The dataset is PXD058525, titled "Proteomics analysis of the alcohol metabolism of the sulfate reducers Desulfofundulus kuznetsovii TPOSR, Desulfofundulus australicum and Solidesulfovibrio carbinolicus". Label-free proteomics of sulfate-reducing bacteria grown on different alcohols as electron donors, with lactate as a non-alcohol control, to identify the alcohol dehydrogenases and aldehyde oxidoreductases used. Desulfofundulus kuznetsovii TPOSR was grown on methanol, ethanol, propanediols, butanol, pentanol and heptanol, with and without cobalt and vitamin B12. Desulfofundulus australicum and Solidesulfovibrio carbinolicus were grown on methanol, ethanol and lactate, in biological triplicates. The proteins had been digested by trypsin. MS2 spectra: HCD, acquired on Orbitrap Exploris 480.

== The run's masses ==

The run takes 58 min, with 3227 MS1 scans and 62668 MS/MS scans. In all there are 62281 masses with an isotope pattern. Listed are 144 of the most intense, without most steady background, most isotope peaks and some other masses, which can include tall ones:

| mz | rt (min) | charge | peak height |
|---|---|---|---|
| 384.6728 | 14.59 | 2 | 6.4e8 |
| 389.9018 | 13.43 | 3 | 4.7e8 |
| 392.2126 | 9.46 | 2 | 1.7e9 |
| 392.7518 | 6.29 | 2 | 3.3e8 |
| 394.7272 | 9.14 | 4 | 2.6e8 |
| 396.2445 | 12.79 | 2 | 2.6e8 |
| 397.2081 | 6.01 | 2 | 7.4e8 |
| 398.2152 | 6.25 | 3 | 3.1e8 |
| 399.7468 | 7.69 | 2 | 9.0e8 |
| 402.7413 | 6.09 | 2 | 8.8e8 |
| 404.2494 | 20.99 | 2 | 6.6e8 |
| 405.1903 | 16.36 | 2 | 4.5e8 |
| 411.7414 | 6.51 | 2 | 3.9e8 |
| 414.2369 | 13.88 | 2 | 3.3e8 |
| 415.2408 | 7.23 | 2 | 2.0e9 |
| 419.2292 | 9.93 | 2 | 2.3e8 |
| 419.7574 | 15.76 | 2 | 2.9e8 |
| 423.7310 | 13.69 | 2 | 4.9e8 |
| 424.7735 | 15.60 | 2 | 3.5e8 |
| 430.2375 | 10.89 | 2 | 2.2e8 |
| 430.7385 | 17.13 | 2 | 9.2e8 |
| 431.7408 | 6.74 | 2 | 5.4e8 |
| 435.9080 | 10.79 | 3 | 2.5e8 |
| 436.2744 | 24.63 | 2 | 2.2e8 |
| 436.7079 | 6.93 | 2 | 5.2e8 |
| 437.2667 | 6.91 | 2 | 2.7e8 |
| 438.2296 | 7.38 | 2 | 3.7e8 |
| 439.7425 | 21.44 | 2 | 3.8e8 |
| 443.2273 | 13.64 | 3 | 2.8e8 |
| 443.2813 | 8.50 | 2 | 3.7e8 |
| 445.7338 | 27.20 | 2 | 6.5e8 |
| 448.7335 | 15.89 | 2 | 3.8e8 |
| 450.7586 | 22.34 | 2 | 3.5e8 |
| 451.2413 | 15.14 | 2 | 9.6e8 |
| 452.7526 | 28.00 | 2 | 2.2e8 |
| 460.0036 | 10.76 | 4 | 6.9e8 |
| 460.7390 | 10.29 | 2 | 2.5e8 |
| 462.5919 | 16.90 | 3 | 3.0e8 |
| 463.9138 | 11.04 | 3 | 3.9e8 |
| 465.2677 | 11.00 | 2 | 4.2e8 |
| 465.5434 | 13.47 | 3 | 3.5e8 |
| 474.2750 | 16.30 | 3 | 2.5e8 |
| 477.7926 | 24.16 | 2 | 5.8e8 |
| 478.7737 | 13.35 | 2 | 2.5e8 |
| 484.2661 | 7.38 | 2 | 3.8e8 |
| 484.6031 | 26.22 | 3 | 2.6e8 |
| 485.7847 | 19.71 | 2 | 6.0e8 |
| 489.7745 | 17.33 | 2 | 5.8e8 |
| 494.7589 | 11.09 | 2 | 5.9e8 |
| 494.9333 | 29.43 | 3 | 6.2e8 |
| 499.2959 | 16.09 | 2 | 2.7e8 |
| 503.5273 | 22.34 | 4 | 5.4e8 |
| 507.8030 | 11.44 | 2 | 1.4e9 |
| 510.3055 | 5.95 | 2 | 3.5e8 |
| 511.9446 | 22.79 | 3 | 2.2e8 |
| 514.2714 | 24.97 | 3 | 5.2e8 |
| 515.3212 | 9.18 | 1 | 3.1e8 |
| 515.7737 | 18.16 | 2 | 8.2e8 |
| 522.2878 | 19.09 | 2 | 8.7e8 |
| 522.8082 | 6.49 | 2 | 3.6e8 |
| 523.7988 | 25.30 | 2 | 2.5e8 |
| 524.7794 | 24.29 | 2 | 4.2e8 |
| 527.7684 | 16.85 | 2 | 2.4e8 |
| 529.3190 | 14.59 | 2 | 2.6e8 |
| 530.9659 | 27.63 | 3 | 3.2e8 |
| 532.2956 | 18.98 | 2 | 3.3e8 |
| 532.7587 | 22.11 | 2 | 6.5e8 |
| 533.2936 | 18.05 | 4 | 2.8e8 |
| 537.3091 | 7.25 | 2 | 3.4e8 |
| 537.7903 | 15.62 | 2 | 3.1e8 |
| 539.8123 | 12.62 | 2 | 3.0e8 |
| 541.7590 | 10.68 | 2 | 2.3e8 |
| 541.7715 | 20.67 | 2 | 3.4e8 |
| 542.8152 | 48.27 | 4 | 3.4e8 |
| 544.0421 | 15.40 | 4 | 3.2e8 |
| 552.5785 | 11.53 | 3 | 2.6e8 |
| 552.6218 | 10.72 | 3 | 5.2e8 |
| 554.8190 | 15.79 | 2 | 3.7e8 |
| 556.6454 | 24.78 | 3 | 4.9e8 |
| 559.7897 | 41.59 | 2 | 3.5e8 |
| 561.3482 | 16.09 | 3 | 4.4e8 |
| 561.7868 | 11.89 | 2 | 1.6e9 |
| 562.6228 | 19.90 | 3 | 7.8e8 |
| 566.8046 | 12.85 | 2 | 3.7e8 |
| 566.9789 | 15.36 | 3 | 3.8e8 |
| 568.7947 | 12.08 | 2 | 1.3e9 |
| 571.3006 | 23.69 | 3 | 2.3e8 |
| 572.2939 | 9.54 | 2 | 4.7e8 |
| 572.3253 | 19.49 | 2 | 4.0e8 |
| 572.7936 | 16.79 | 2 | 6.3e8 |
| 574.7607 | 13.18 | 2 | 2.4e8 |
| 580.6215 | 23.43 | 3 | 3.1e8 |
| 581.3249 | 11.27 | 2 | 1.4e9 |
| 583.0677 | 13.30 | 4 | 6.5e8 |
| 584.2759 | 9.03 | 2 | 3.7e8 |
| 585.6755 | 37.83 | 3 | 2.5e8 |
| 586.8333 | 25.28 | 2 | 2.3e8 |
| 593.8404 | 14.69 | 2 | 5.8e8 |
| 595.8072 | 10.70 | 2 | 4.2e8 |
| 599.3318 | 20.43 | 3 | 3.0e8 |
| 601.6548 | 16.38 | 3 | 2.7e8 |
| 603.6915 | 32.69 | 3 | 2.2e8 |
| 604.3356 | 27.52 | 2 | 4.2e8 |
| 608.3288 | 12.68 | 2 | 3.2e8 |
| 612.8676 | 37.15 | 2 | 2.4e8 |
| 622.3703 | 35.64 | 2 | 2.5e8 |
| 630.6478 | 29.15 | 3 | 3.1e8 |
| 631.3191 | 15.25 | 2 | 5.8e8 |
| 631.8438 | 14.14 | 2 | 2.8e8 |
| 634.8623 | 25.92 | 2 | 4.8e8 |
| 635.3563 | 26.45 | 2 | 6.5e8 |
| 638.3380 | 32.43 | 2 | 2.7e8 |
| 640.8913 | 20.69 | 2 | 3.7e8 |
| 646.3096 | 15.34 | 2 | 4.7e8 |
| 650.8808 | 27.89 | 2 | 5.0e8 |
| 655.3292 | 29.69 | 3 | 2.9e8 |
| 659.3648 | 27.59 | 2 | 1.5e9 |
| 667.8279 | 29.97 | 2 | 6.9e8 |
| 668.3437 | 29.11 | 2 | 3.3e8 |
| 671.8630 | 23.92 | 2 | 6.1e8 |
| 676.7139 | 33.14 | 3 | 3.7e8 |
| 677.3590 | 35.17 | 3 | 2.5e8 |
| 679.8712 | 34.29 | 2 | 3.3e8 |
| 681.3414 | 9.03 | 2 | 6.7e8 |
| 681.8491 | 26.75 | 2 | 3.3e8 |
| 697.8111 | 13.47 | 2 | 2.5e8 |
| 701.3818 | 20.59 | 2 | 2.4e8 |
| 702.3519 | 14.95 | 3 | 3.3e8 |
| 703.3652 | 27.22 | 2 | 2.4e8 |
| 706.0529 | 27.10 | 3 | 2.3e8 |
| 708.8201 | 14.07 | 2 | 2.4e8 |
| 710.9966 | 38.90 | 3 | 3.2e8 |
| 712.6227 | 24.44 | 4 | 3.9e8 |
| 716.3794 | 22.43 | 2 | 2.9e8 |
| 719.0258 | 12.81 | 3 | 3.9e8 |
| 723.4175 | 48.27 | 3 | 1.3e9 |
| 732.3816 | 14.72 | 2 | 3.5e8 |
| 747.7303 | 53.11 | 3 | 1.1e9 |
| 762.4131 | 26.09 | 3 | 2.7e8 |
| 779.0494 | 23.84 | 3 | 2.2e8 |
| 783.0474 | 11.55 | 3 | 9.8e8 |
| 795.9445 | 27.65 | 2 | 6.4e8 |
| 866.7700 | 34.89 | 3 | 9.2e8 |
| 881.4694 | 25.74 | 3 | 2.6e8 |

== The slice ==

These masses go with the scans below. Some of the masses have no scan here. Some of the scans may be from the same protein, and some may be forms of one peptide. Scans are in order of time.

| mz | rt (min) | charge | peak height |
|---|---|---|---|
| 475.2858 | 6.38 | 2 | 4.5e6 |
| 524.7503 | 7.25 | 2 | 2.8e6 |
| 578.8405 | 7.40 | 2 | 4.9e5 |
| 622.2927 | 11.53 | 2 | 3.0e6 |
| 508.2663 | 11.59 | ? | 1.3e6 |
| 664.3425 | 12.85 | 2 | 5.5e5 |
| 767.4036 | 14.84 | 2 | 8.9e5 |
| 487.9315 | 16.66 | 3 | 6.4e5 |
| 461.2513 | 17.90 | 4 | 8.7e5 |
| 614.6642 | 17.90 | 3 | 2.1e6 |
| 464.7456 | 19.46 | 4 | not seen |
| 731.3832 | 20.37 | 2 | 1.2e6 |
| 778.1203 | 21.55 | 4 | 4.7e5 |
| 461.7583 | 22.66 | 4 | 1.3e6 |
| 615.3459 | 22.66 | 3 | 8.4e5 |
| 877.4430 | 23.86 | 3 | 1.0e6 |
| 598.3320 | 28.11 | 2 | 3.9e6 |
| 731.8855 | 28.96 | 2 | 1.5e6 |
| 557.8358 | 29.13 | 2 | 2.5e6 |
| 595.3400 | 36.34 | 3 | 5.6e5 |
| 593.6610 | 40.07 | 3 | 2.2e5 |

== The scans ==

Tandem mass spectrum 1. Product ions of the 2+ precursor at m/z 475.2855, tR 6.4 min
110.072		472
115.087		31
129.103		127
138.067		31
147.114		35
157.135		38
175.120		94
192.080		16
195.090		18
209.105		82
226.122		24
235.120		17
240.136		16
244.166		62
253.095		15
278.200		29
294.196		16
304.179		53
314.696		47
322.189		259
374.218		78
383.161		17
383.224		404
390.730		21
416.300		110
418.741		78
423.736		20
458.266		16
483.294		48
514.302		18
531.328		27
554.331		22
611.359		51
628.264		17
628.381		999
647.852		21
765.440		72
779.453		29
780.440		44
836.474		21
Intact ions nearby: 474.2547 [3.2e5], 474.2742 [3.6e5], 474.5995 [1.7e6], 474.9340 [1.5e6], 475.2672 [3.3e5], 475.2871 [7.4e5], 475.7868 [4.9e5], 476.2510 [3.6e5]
Leading candidate: LAHPDKLR [almost certain, 99%]
Annotated peaks:
175.12  y1 +R
416.30  y3 +KL
531.33  y4 +D
628.38  y5 +P
314.70  y5²⁺
765.44  y6 +H
383.22  y6²⁺
836.47  y7 +A
418.74  y7²⁺
322.19  b3 +LAH
514.30  y4-NH3
611.36  y5-NH3
374.22  y6-H2O²⁺
304.18  b3-H2O
157.14  a2
294.20  a3
209.11  internal AH
235.12  internal HP
110.07  imm(H)

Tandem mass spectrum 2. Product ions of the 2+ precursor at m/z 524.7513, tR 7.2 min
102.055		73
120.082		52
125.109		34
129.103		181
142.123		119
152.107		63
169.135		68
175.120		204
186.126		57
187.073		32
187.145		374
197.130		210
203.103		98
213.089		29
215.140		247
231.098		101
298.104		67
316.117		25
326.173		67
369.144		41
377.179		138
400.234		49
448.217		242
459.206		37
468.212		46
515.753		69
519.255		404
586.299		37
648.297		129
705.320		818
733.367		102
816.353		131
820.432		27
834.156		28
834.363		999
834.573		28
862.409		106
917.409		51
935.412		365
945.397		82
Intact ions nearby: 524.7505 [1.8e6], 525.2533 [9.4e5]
Leading candidate: LTEGEAASDR [almost certain, 99%]
Annotated peaks:
175.12  y1 +R
377.18  y3 +SD
448.22  y4 +A
519.26  y5 +A
648.30  y6 +E
705.32  y7 +G
834.36  y8 +E
935.41  y9 +T
468.21  y9²⁺
215.14  b2 +LT
816.35  y8-H2O
917.41  y9-H2O
459.21  y9-H2O²⁺
197.13  b2-H2O
326.17  b3-H2O
187.15  a2
187.07  internal EG
203.10  internal TE-CO
213.09  internal TE-H2O
231.10  internal TE
298.10  internal EGE-H2O
316.12  internal EGE
102.06  imm(E)

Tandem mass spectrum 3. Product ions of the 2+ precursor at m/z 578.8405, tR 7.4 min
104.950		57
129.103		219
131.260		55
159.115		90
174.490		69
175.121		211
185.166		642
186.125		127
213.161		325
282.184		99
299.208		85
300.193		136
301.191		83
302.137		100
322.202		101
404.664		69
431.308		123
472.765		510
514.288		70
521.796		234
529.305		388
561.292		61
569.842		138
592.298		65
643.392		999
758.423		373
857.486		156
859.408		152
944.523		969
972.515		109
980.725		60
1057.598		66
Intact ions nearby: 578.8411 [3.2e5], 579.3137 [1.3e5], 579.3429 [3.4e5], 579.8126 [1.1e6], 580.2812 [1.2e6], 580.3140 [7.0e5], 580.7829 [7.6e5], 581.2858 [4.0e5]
Leading candidate: no confident match

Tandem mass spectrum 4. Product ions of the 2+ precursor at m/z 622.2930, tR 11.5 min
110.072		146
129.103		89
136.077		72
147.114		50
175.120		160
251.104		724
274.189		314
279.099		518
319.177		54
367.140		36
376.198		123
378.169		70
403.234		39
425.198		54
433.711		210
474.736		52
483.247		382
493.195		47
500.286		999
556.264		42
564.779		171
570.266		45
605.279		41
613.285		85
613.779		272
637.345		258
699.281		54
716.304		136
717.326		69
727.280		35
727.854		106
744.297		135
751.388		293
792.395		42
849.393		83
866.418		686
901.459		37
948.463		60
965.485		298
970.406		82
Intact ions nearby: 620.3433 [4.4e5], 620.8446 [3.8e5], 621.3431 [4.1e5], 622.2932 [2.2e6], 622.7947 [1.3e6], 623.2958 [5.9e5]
Leading candidate: DYVDNHPEVR [almost certain, 99%]
Annotated peaks:
175.12  y1 +R
274.19  y2 +V
403.23  y3 +E
500.29  y4 +P
637.35  y5 +H
319.18  y5²⁺
751.39  y6 +N
376.20  y6²⁺
866.42  y7 +D
433.71  y7²⁺
965.49  y8 +V
483.25  y8²⁺
564.78  y9²⁺ +Y
279.10  b2 +DY
378.17  b3 +V
493.20  b4 +D
744.30  b6 +NH
849.39  y7-NH3
425.20  y7-NH3²⁺
948.46  y8-NH3
474.74  y8-NH3²⁺
556.26  y9-NH3²⁺
727.28  b6-NH3
251.10  a2
716.30  a6
613.29  precursor-H2O²⁺
613.78  precursor-NH3²⁺
367.14  internal DNH
110.07  imm(H)
136.08  imm(Y)

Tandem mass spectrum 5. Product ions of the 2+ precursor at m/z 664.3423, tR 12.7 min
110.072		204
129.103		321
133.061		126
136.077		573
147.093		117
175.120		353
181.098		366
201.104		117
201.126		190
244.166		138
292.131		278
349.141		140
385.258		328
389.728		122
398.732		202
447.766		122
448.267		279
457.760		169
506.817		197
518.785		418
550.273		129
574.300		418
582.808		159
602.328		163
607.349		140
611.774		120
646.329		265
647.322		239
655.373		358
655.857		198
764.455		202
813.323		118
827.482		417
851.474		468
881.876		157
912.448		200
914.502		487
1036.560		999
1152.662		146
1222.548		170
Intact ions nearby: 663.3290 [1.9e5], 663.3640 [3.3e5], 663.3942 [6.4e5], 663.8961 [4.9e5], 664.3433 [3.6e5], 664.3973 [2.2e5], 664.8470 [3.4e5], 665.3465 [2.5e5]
Leading candidate: YQGQSHELPIR [highly likely, 90%]
Annotated peaks:
175.12  y1 +R
385.26  y3 +PI
851.47  y7
1036.56  y9 +GQ
518.79  y9²⁺
582.81  y10²⁺ +Q
292.13  b2 +YQ
574.30  y10-NH3²⁺
813.32  b7-NH3
110.07  imm(H)
136.08  imm(Y)

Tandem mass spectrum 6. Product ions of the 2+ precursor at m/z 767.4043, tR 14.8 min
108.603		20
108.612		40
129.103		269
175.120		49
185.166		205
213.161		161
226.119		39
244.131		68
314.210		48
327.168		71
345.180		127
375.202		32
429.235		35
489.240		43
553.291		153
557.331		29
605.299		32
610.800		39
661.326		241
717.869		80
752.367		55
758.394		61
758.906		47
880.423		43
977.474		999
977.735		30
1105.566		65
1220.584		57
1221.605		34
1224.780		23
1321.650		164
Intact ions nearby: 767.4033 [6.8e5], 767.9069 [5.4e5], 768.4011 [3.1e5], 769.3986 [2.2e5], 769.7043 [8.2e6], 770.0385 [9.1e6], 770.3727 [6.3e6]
Leading candidate: VITDKPQFTEAER [almost certain, 99%]
Annotated peaks:
175.12  y1 +R
375.20  y3 +AE
605.30  y5 +TE
752.37  y6 +F
880.42  y7 +Q
977.47  y8 +P
489.24  y8²⁺
1105.57  y9 +K
553.29  y9²⁺
1220.58  y10 +D
610.80  y10²⁺
1321.65  y11 +T
661.33  y11²⁺
717.87  y12²⁺ +I
213.16  b2 +VI
314.21  b3 +T
429.24  b4 +D
557.33  b5 +K
185.17  a2
758.39  precursor-H2O²⁺
226.12  internal PQ
244.13  internal DK
327.17  internal TDK-H2O
345.18  internal TDK

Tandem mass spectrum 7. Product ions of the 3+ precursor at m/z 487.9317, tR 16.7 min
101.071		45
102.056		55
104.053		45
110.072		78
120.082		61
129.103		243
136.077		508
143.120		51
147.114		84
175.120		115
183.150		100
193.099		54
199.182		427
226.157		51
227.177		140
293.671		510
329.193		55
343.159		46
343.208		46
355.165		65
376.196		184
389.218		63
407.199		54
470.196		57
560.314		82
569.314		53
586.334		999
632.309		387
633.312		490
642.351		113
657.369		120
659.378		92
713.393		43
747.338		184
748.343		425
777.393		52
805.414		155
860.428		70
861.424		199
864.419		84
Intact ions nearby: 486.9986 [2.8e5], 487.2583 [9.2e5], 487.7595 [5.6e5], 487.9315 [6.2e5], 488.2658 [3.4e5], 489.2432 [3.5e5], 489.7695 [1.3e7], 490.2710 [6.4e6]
Leading candidate: LKEDVGYAPLNSR [highly likely, 90%]
Annotated peaks:
175.12  y1 +R
376.20  y3 +NS
586.33  y5 +PL
293.67  y5²⁺
657.37  y6 +A
329.19  y6²⁺
642.35  b6
805.41  b7 +Y
569.31  y5-NH3
860.43  y8-NH3
102.06  imm(E)
136.08  imm(Y)

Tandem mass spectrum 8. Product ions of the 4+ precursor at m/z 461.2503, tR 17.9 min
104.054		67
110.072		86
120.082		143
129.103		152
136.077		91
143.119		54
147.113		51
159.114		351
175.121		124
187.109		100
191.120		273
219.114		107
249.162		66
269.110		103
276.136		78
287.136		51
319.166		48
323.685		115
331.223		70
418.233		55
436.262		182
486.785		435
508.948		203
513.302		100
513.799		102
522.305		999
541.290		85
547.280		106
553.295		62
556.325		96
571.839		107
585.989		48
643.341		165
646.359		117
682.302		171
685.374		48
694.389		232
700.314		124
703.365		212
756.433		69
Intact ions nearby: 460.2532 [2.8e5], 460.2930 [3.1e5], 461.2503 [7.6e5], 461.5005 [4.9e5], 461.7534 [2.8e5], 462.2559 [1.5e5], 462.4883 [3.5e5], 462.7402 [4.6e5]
Leading candidate: SVMHGSTVATNALLERR [almost certain, 99%]
Annotated peaks:
175.12  y1 +R
331.22  y2 +R
436.26  y7²⁺
486.79  y8²⁺ +T
522.31  y9²⁺ +A
571.84  y10²⁺ +V
694.39  y13²⁺ +GST
508.95  y14³⁺ +H
187.11  b2 +SV
700.31  b7
556.33  y4-NH3
513.30  y9-H2O²⁺
682.30  b7-H2O
159.11  a2
269.11  internal MH
287.14  internal ATN
104.05  imm(M)
110.07  imm(H)
513.80  y9-H2O²⁺ iso1

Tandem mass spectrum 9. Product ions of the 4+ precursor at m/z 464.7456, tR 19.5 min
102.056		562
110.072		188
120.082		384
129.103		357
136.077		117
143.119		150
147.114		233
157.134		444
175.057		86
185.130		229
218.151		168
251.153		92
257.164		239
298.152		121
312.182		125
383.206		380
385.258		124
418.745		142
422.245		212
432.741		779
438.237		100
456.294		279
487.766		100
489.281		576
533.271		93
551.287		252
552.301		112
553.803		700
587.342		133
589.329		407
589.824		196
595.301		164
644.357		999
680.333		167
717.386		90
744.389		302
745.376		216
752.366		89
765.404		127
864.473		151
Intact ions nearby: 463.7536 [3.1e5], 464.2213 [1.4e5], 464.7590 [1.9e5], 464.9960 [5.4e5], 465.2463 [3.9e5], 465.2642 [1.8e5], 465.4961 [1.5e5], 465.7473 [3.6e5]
Leading candidate: unidentified

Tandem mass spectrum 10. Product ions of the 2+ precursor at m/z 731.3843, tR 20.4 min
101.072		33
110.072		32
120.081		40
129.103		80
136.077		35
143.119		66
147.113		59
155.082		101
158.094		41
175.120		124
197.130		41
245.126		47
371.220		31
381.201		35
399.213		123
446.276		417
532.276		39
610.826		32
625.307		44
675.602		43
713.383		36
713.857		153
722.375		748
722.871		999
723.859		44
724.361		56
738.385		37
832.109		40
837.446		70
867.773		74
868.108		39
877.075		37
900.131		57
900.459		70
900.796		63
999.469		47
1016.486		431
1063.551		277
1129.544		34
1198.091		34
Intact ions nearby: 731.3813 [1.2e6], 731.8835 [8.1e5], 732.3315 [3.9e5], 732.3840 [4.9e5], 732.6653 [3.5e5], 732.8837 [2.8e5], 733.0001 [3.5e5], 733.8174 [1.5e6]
Leading candidate: QNRPELYDLASR [almost certain, 99%]
Annotated peaks:
175.12  y1 +R
446.28  y4 +LAS
724.36  y6 +YD
837.45  y7 +L
1063.55  y9 +PE
532.28  y9²⁺
399.21  b3 +QNR
625.31  b5 +PE
738.39  b6 +L
1016.49  b8 +YD
1129.54  b9 +L
158.09  y1-NH3
245.13  y2-NH3
381.20  b3-H2O
999.47  b8-NH3
101.07  a1
371.22  a3
722.38  precursor-H2O²⁺
722.87  precursor-NH3²⁺
136.08  imm(Y)

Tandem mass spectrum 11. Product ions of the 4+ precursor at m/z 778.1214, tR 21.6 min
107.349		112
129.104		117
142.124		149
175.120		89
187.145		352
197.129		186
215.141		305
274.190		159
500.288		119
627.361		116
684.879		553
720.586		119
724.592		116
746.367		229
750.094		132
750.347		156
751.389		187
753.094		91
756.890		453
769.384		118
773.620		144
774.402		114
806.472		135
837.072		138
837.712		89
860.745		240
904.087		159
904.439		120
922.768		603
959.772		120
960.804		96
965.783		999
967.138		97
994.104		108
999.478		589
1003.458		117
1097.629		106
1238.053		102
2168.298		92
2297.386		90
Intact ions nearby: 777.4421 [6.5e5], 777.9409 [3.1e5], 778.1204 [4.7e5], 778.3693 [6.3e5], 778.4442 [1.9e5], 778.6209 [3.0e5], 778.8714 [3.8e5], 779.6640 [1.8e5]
Relative to scan 4, the neutral mass is about 1865.89 Da heavier. Recurring here: that scan's y1, y2, y4 and y6.
Leading candidate: LTEGEAASDRMSPHDLRDYVDNHPEVR [highly likely, 90%]
Annotated peaks:
175.12  y1 +R
274.19  y2 +V
500.29  y4 +PE
751.39  y6 +NH
756.89  y12²⁺
837.07  y21³⁺
860.75  y22³⁺ +A
922.77  y24³⁺ +GE
965.78  y25³⁺ +E
724.59  y25⁴⁺
999.48  y26³⁺ +T
215.14  b2 +LT
197.13  b2-H2O
187.15  a2
773.62  precursor-H2O⁴⁺

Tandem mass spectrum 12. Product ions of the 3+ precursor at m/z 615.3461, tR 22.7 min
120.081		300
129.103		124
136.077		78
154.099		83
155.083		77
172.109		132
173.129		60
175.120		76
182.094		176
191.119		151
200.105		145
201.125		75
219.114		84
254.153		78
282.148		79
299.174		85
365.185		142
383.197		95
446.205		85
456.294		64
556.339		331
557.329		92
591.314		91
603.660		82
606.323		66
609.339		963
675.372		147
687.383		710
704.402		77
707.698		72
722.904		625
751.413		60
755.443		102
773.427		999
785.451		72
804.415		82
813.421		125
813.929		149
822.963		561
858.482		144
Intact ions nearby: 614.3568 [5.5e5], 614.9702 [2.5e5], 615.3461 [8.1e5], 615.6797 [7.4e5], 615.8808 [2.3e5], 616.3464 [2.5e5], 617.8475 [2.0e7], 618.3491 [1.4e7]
Leading candidate: QAVTAFDAEIIERKPR [almost certain, 99%]
Annotated peaks:
175.12  y1 +R
456.29  y7²⁺
556.34  y9²⁺ +AE
687.38  y11²⁺ +FD
722.90  y12²⁺ +A
773.43  y13²⁺ +T
822.96  y14²⁺ +V
858.48  y15²⁺ +A
200.11  b2 +QA
299.17  b3 +V
182.09  b2-H2O
282.15  b3-NH3
383.20  b4-NH3
172.11  a2
609.34  precursor-H2O³⁺
173.13  internal VT-CO
191.12  internal AF-CO
201.13  internal VT
219.11  internal AF
120.08  imm(F)

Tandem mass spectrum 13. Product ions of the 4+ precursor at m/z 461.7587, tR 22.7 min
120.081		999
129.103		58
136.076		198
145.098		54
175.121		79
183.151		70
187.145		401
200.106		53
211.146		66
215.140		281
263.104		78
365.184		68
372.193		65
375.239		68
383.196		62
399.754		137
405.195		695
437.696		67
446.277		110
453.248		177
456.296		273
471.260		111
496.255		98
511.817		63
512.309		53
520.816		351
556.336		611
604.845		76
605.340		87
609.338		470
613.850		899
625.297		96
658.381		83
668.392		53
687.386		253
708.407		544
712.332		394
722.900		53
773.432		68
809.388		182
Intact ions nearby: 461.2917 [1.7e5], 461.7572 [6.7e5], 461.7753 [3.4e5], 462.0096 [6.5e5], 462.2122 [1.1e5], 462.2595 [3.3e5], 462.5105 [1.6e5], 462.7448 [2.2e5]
The same neutral mass as scan 12, at another charge and at about the same time. Shared peaks include that scan's b2, y1, y7²⁺, y9²⁺, y11²⁺, y12²⁺ and y13²⁺.
Leading candidate: QAVTAFDAEIIERKPR [almost certain, 99%]
Annotated peaks:
175.12  y1 +R
399.75  y6²⁺
456.30  y7²⁺ +I
520.82  y8²⁺ +E
556.34  y9²⁺ +A
613.85  y10²⁺ +D
687.39  y11²⁺ +F
722.90  y12²⁺ +A
773.43  y13²⁺ +T
200.11  b2 +QA
471.26  b5 +VTA
668.39  y5-NH3
511.82  y8-H2O²⁺
512.31  y8-NH3²⁺
604.85  y10-H2O²⁺
605.34  y10-NH3²⁺
383.20  b4-NH3
453.25  b5-H2O
263.10  internal FD
120.08  imm(F)

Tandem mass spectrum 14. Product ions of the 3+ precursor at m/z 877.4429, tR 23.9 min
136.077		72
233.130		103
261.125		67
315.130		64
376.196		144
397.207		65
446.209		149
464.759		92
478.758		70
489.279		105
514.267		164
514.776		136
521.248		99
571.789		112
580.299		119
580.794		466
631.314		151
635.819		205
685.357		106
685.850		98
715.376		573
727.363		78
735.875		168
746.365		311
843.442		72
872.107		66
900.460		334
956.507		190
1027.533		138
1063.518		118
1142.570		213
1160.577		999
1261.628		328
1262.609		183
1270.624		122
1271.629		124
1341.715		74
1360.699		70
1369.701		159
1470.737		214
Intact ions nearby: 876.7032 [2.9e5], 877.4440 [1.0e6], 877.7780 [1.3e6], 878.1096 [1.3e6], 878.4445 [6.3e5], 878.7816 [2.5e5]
Leading candidate: SGGYRPQPLADQVTPYGQPEIGSGR [almost certain, 99%]
Annotated peaks:
376.20  y4
489.28  y5 +I
715.38  y7 +PE
843.44  y8 +Q
900.46  y9 +G
1063.52  y10 +Y
1160.58  y11 +P
580.79  y11²⁺
1261.63  y12 +T
631.31  y12²⁺
1360.70  y13 +V
521.25  b5
261.13  b5²⁺
746.37  b7 +PQ
956.51  b9 +PL
478.76  b9²⁺
1027.53  b10 +A
514.27  b10²⁺
1142.57  b11 +D
571.79  b11²⁺
1270.62  b12 +Q
635.82  b12²⁺
1369.70  b13 +V
685.36  b13²⁺
1470.74  b14 +T
735.88  b14²⁺
727.36  b14-NH3²⁺
315.13  internal ADQ
446.21  internal PYGQ
136.08  imm(Y)
1271.63  b12 iso1

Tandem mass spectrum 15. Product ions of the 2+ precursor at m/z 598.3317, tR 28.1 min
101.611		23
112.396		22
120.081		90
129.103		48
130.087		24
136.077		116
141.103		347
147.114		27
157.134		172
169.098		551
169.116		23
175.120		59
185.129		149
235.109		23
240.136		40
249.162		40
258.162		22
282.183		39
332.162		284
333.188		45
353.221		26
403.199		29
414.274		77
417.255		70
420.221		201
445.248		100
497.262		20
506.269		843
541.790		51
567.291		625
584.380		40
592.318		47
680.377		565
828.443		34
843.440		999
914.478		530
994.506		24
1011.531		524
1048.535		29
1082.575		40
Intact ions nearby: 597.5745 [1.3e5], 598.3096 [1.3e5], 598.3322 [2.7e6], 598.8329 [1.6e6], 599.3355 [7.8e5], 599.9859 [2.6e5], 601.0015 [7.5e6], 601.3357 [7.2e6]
Leading candidate: IAPAYLFSGTR [almost certain, 99%]
Annotated peaks:
175.12  y1 +R
333.19  y3 +GT
420.22  y4 +S
567.29  y5 +F
680.38  y6 +L
843.44  y7 +Y
914.48  y8 +A
1011.53  y9 +P
506.27  y9²⁺
1082.58  y10 +A
541.79  y10²⁺
185.13  b2 +IA
282.18  b3 +P
353.22  b4 +A
403.20  y4-NH3
994.51  y9-NH3
497.26  y9-H2O²⁺
157.13  a2
141.10  internal AP-CO
169.10  internal AP
235.11  internal AY
240.14  internal APA
332.16  internal PAY
445.25  internal PAYL
592.32  internal PAYLF
120.08  imm(F)
136.08  imm(Y)

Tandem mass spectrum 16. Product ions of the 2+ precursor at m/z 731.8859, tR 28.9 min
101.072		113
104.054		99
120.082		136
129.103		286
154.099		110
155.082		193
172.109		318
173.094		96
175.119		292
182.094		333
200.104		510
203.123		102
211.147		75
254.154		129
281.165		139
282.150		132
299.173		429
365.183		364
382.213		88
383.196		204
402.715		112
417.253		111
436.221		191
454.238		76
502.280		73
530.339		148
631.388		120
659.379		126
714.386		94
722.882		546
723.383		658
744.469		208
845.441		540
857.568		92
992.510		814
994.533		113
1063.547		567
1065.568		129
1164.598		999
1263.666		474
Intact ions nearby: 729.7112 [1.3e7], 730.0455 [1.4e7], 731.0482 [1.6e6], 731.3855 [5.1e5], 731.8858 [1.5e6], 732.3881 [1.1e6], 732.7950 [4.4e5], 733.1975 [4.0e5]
Relative to scan 12, the neutral mass is about 381.26 Da lighter. Recurring here: scan 12's b2, b3 and y1.
Leading candidate: QAVTAFDAEIIER [almost certain, 99%]
Annotated peaks:
175.12  y1 +R
417.25  y3 +IE
659.38  y5 +EI
845.44  y7 +DA
992.51  y8 +F
1063.55  y9 +A
1164.60  y10 +T
1263.67  y11 +V
200.10  b2 +QA
299.17  b3 +V
182.09  b2-H2O
281.17  b3-H2O
382.21  b4-H2O
383.20  b4-NH3
101.07  a1
172.11  a2
722.88  precursor-H2O²⁺
155.08  internal TA-H2O
173.09  internal TA
120.08  imm(F)
723.38  precursor-H2O²⁺ iso1

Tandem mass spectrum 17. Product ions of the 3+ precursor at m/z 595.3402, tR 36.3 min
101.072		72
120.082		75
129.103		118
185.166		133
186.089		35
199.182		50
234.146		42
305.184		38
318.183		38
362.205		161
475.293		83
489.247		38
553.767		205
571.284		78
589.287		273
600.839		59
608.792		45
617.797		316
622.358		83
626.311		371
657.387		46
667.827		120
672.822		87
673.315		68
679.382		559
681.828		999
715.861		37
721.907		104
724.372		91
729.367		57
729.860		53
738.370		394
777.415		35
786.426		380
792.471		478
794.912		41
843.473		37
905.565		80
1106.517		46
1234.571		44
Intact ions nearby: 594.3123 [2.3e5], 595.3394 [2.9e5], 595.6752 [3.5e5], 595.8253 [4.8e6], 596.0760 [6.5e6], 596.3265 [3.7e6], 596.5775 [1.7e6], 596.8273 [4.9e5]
Leading candidate: VIEELSAEAIRDLVAR [highly likely, 90%]
Annotated peaks:
600.84  y11²⁺
657.39  y12²⁺ +L
721.91  y13²⁺ +E
786.43  y14²⁺ +E
777.42  y14-H2O²⁺
185.17  a2
Further peaks fit a co-eluting peptide: KQADGAPHTAEAGQLILGFLGASK (4+, m/z 595.83): y2 234.15, y3 305.18, y4 362.21, b6 571.28, y6 622.36, y7 679.38, b11 1106.52

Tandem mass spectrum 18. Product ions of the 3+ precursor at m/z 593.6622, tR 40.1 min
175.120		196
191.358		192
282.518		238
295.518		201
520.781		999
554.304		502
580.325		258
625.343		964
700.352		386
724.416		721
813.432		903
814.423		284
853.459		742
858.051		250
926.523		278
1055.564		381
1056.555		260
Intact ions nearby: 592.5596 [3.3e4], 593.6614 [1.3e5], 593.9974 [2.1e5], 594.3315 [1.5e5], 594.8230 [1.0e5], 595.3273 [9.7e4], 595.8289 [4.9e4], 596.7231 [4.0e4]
Leading candidate: EDRLWLLEVAEHLR [almost certain, 99%]
Annotated peaks:
175.12  y1 +R
554.30  y4 +EHL
625.34  y5 +A
724.42  y6 +V
853.46  y7 +E
700.35  b5
813.43  b6 +L
926.52  b7 +L
1055.56  b8 +E

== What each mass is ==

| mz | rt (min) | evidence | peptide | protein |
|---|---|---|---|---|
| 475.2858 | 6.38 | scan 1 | LAHPDKLR | dnaX |
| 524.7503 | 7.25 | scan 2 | LTEGEAASDR | dnaX |
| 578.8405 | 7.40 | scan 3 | not assigned | - |
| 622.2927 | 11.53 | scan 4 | DYVDNHPEVR | dnaX |
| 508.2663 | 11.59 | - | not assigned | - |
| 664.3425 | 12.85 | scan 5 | YQGQSHELPIR | 5-oxoprolinase (A0A4P6HN79) |
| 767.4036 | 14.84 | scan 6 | VITDKPQFTEAER | 5-oxoprolinase (A0A4P6HN79) |
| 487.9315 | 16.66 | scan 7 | LKEDVGYAPLNSR | dnaX |
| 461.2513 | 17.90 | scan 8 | SVMHGSTVATNALLERR | 5-oxoprolinase (A0A4P6HN79) |
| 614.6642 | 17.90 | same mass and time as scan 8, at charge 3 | SVMHGSTVATNALLERR | 5-oxoprolinase (A0A4P6HN79) |
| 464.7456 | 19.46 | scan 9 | not assigned | - |
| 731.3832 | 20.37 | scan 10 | QNRPELYDLASR | 5-oxoprolinase (A0A4P6HN79) |
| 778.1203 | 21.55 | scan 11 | LTEGEAASDRMSPHDLRDYVDNHPEVR | dnaX |
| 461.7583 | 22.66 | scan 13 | QAVTAFDAEIIERKPR | dnaX |
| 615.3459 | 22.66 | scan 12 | QAVTAFDAEIIERKPR | dnaX |
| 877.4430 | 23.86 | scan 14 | SGGYRPQPLADQVTPYGQPEIGSGR | dnaX |
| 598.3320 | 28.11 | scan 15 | IAPAYLFSGTR | dnaX |
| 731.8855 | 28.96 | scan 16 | QAVTAFDAEIIER | dnaX |
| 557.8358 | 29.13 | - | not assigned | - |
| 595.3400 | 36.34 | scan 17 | VIEELSAEAIRDLVAR | 5-oxoprolinase (A0A4P6HN79) |
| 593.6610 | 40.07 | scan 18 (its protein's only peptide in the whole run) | EDRLWLLEVAEHLR | TPM domain-containing protein (A0A4P6HSV7) (rests on one peptide) |

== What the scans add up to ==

- Scans 1, 2, 4, 7, 11, 12, 13, 14, 15 and 16: 9 peptides of DNA polymerase III subunit gamma/tau (dnaX, A0A4P6HKX7, Solidesulfovibrio carbinolicus). These scans cover residues 37-47, 107-119, 412-436, 589-596 and 614-656 of its 656 residues.
- Scans 5, 6, 8, 10 and 17: 5 peptides of 5-oxoprolinase (C3Y92_12945, A0A4P6HN79, Solidesulfovibrio carbinolicus). These scans cover residues 52-68, 89-100, 124-139, 523-533 and 570-582 of its 662 residues.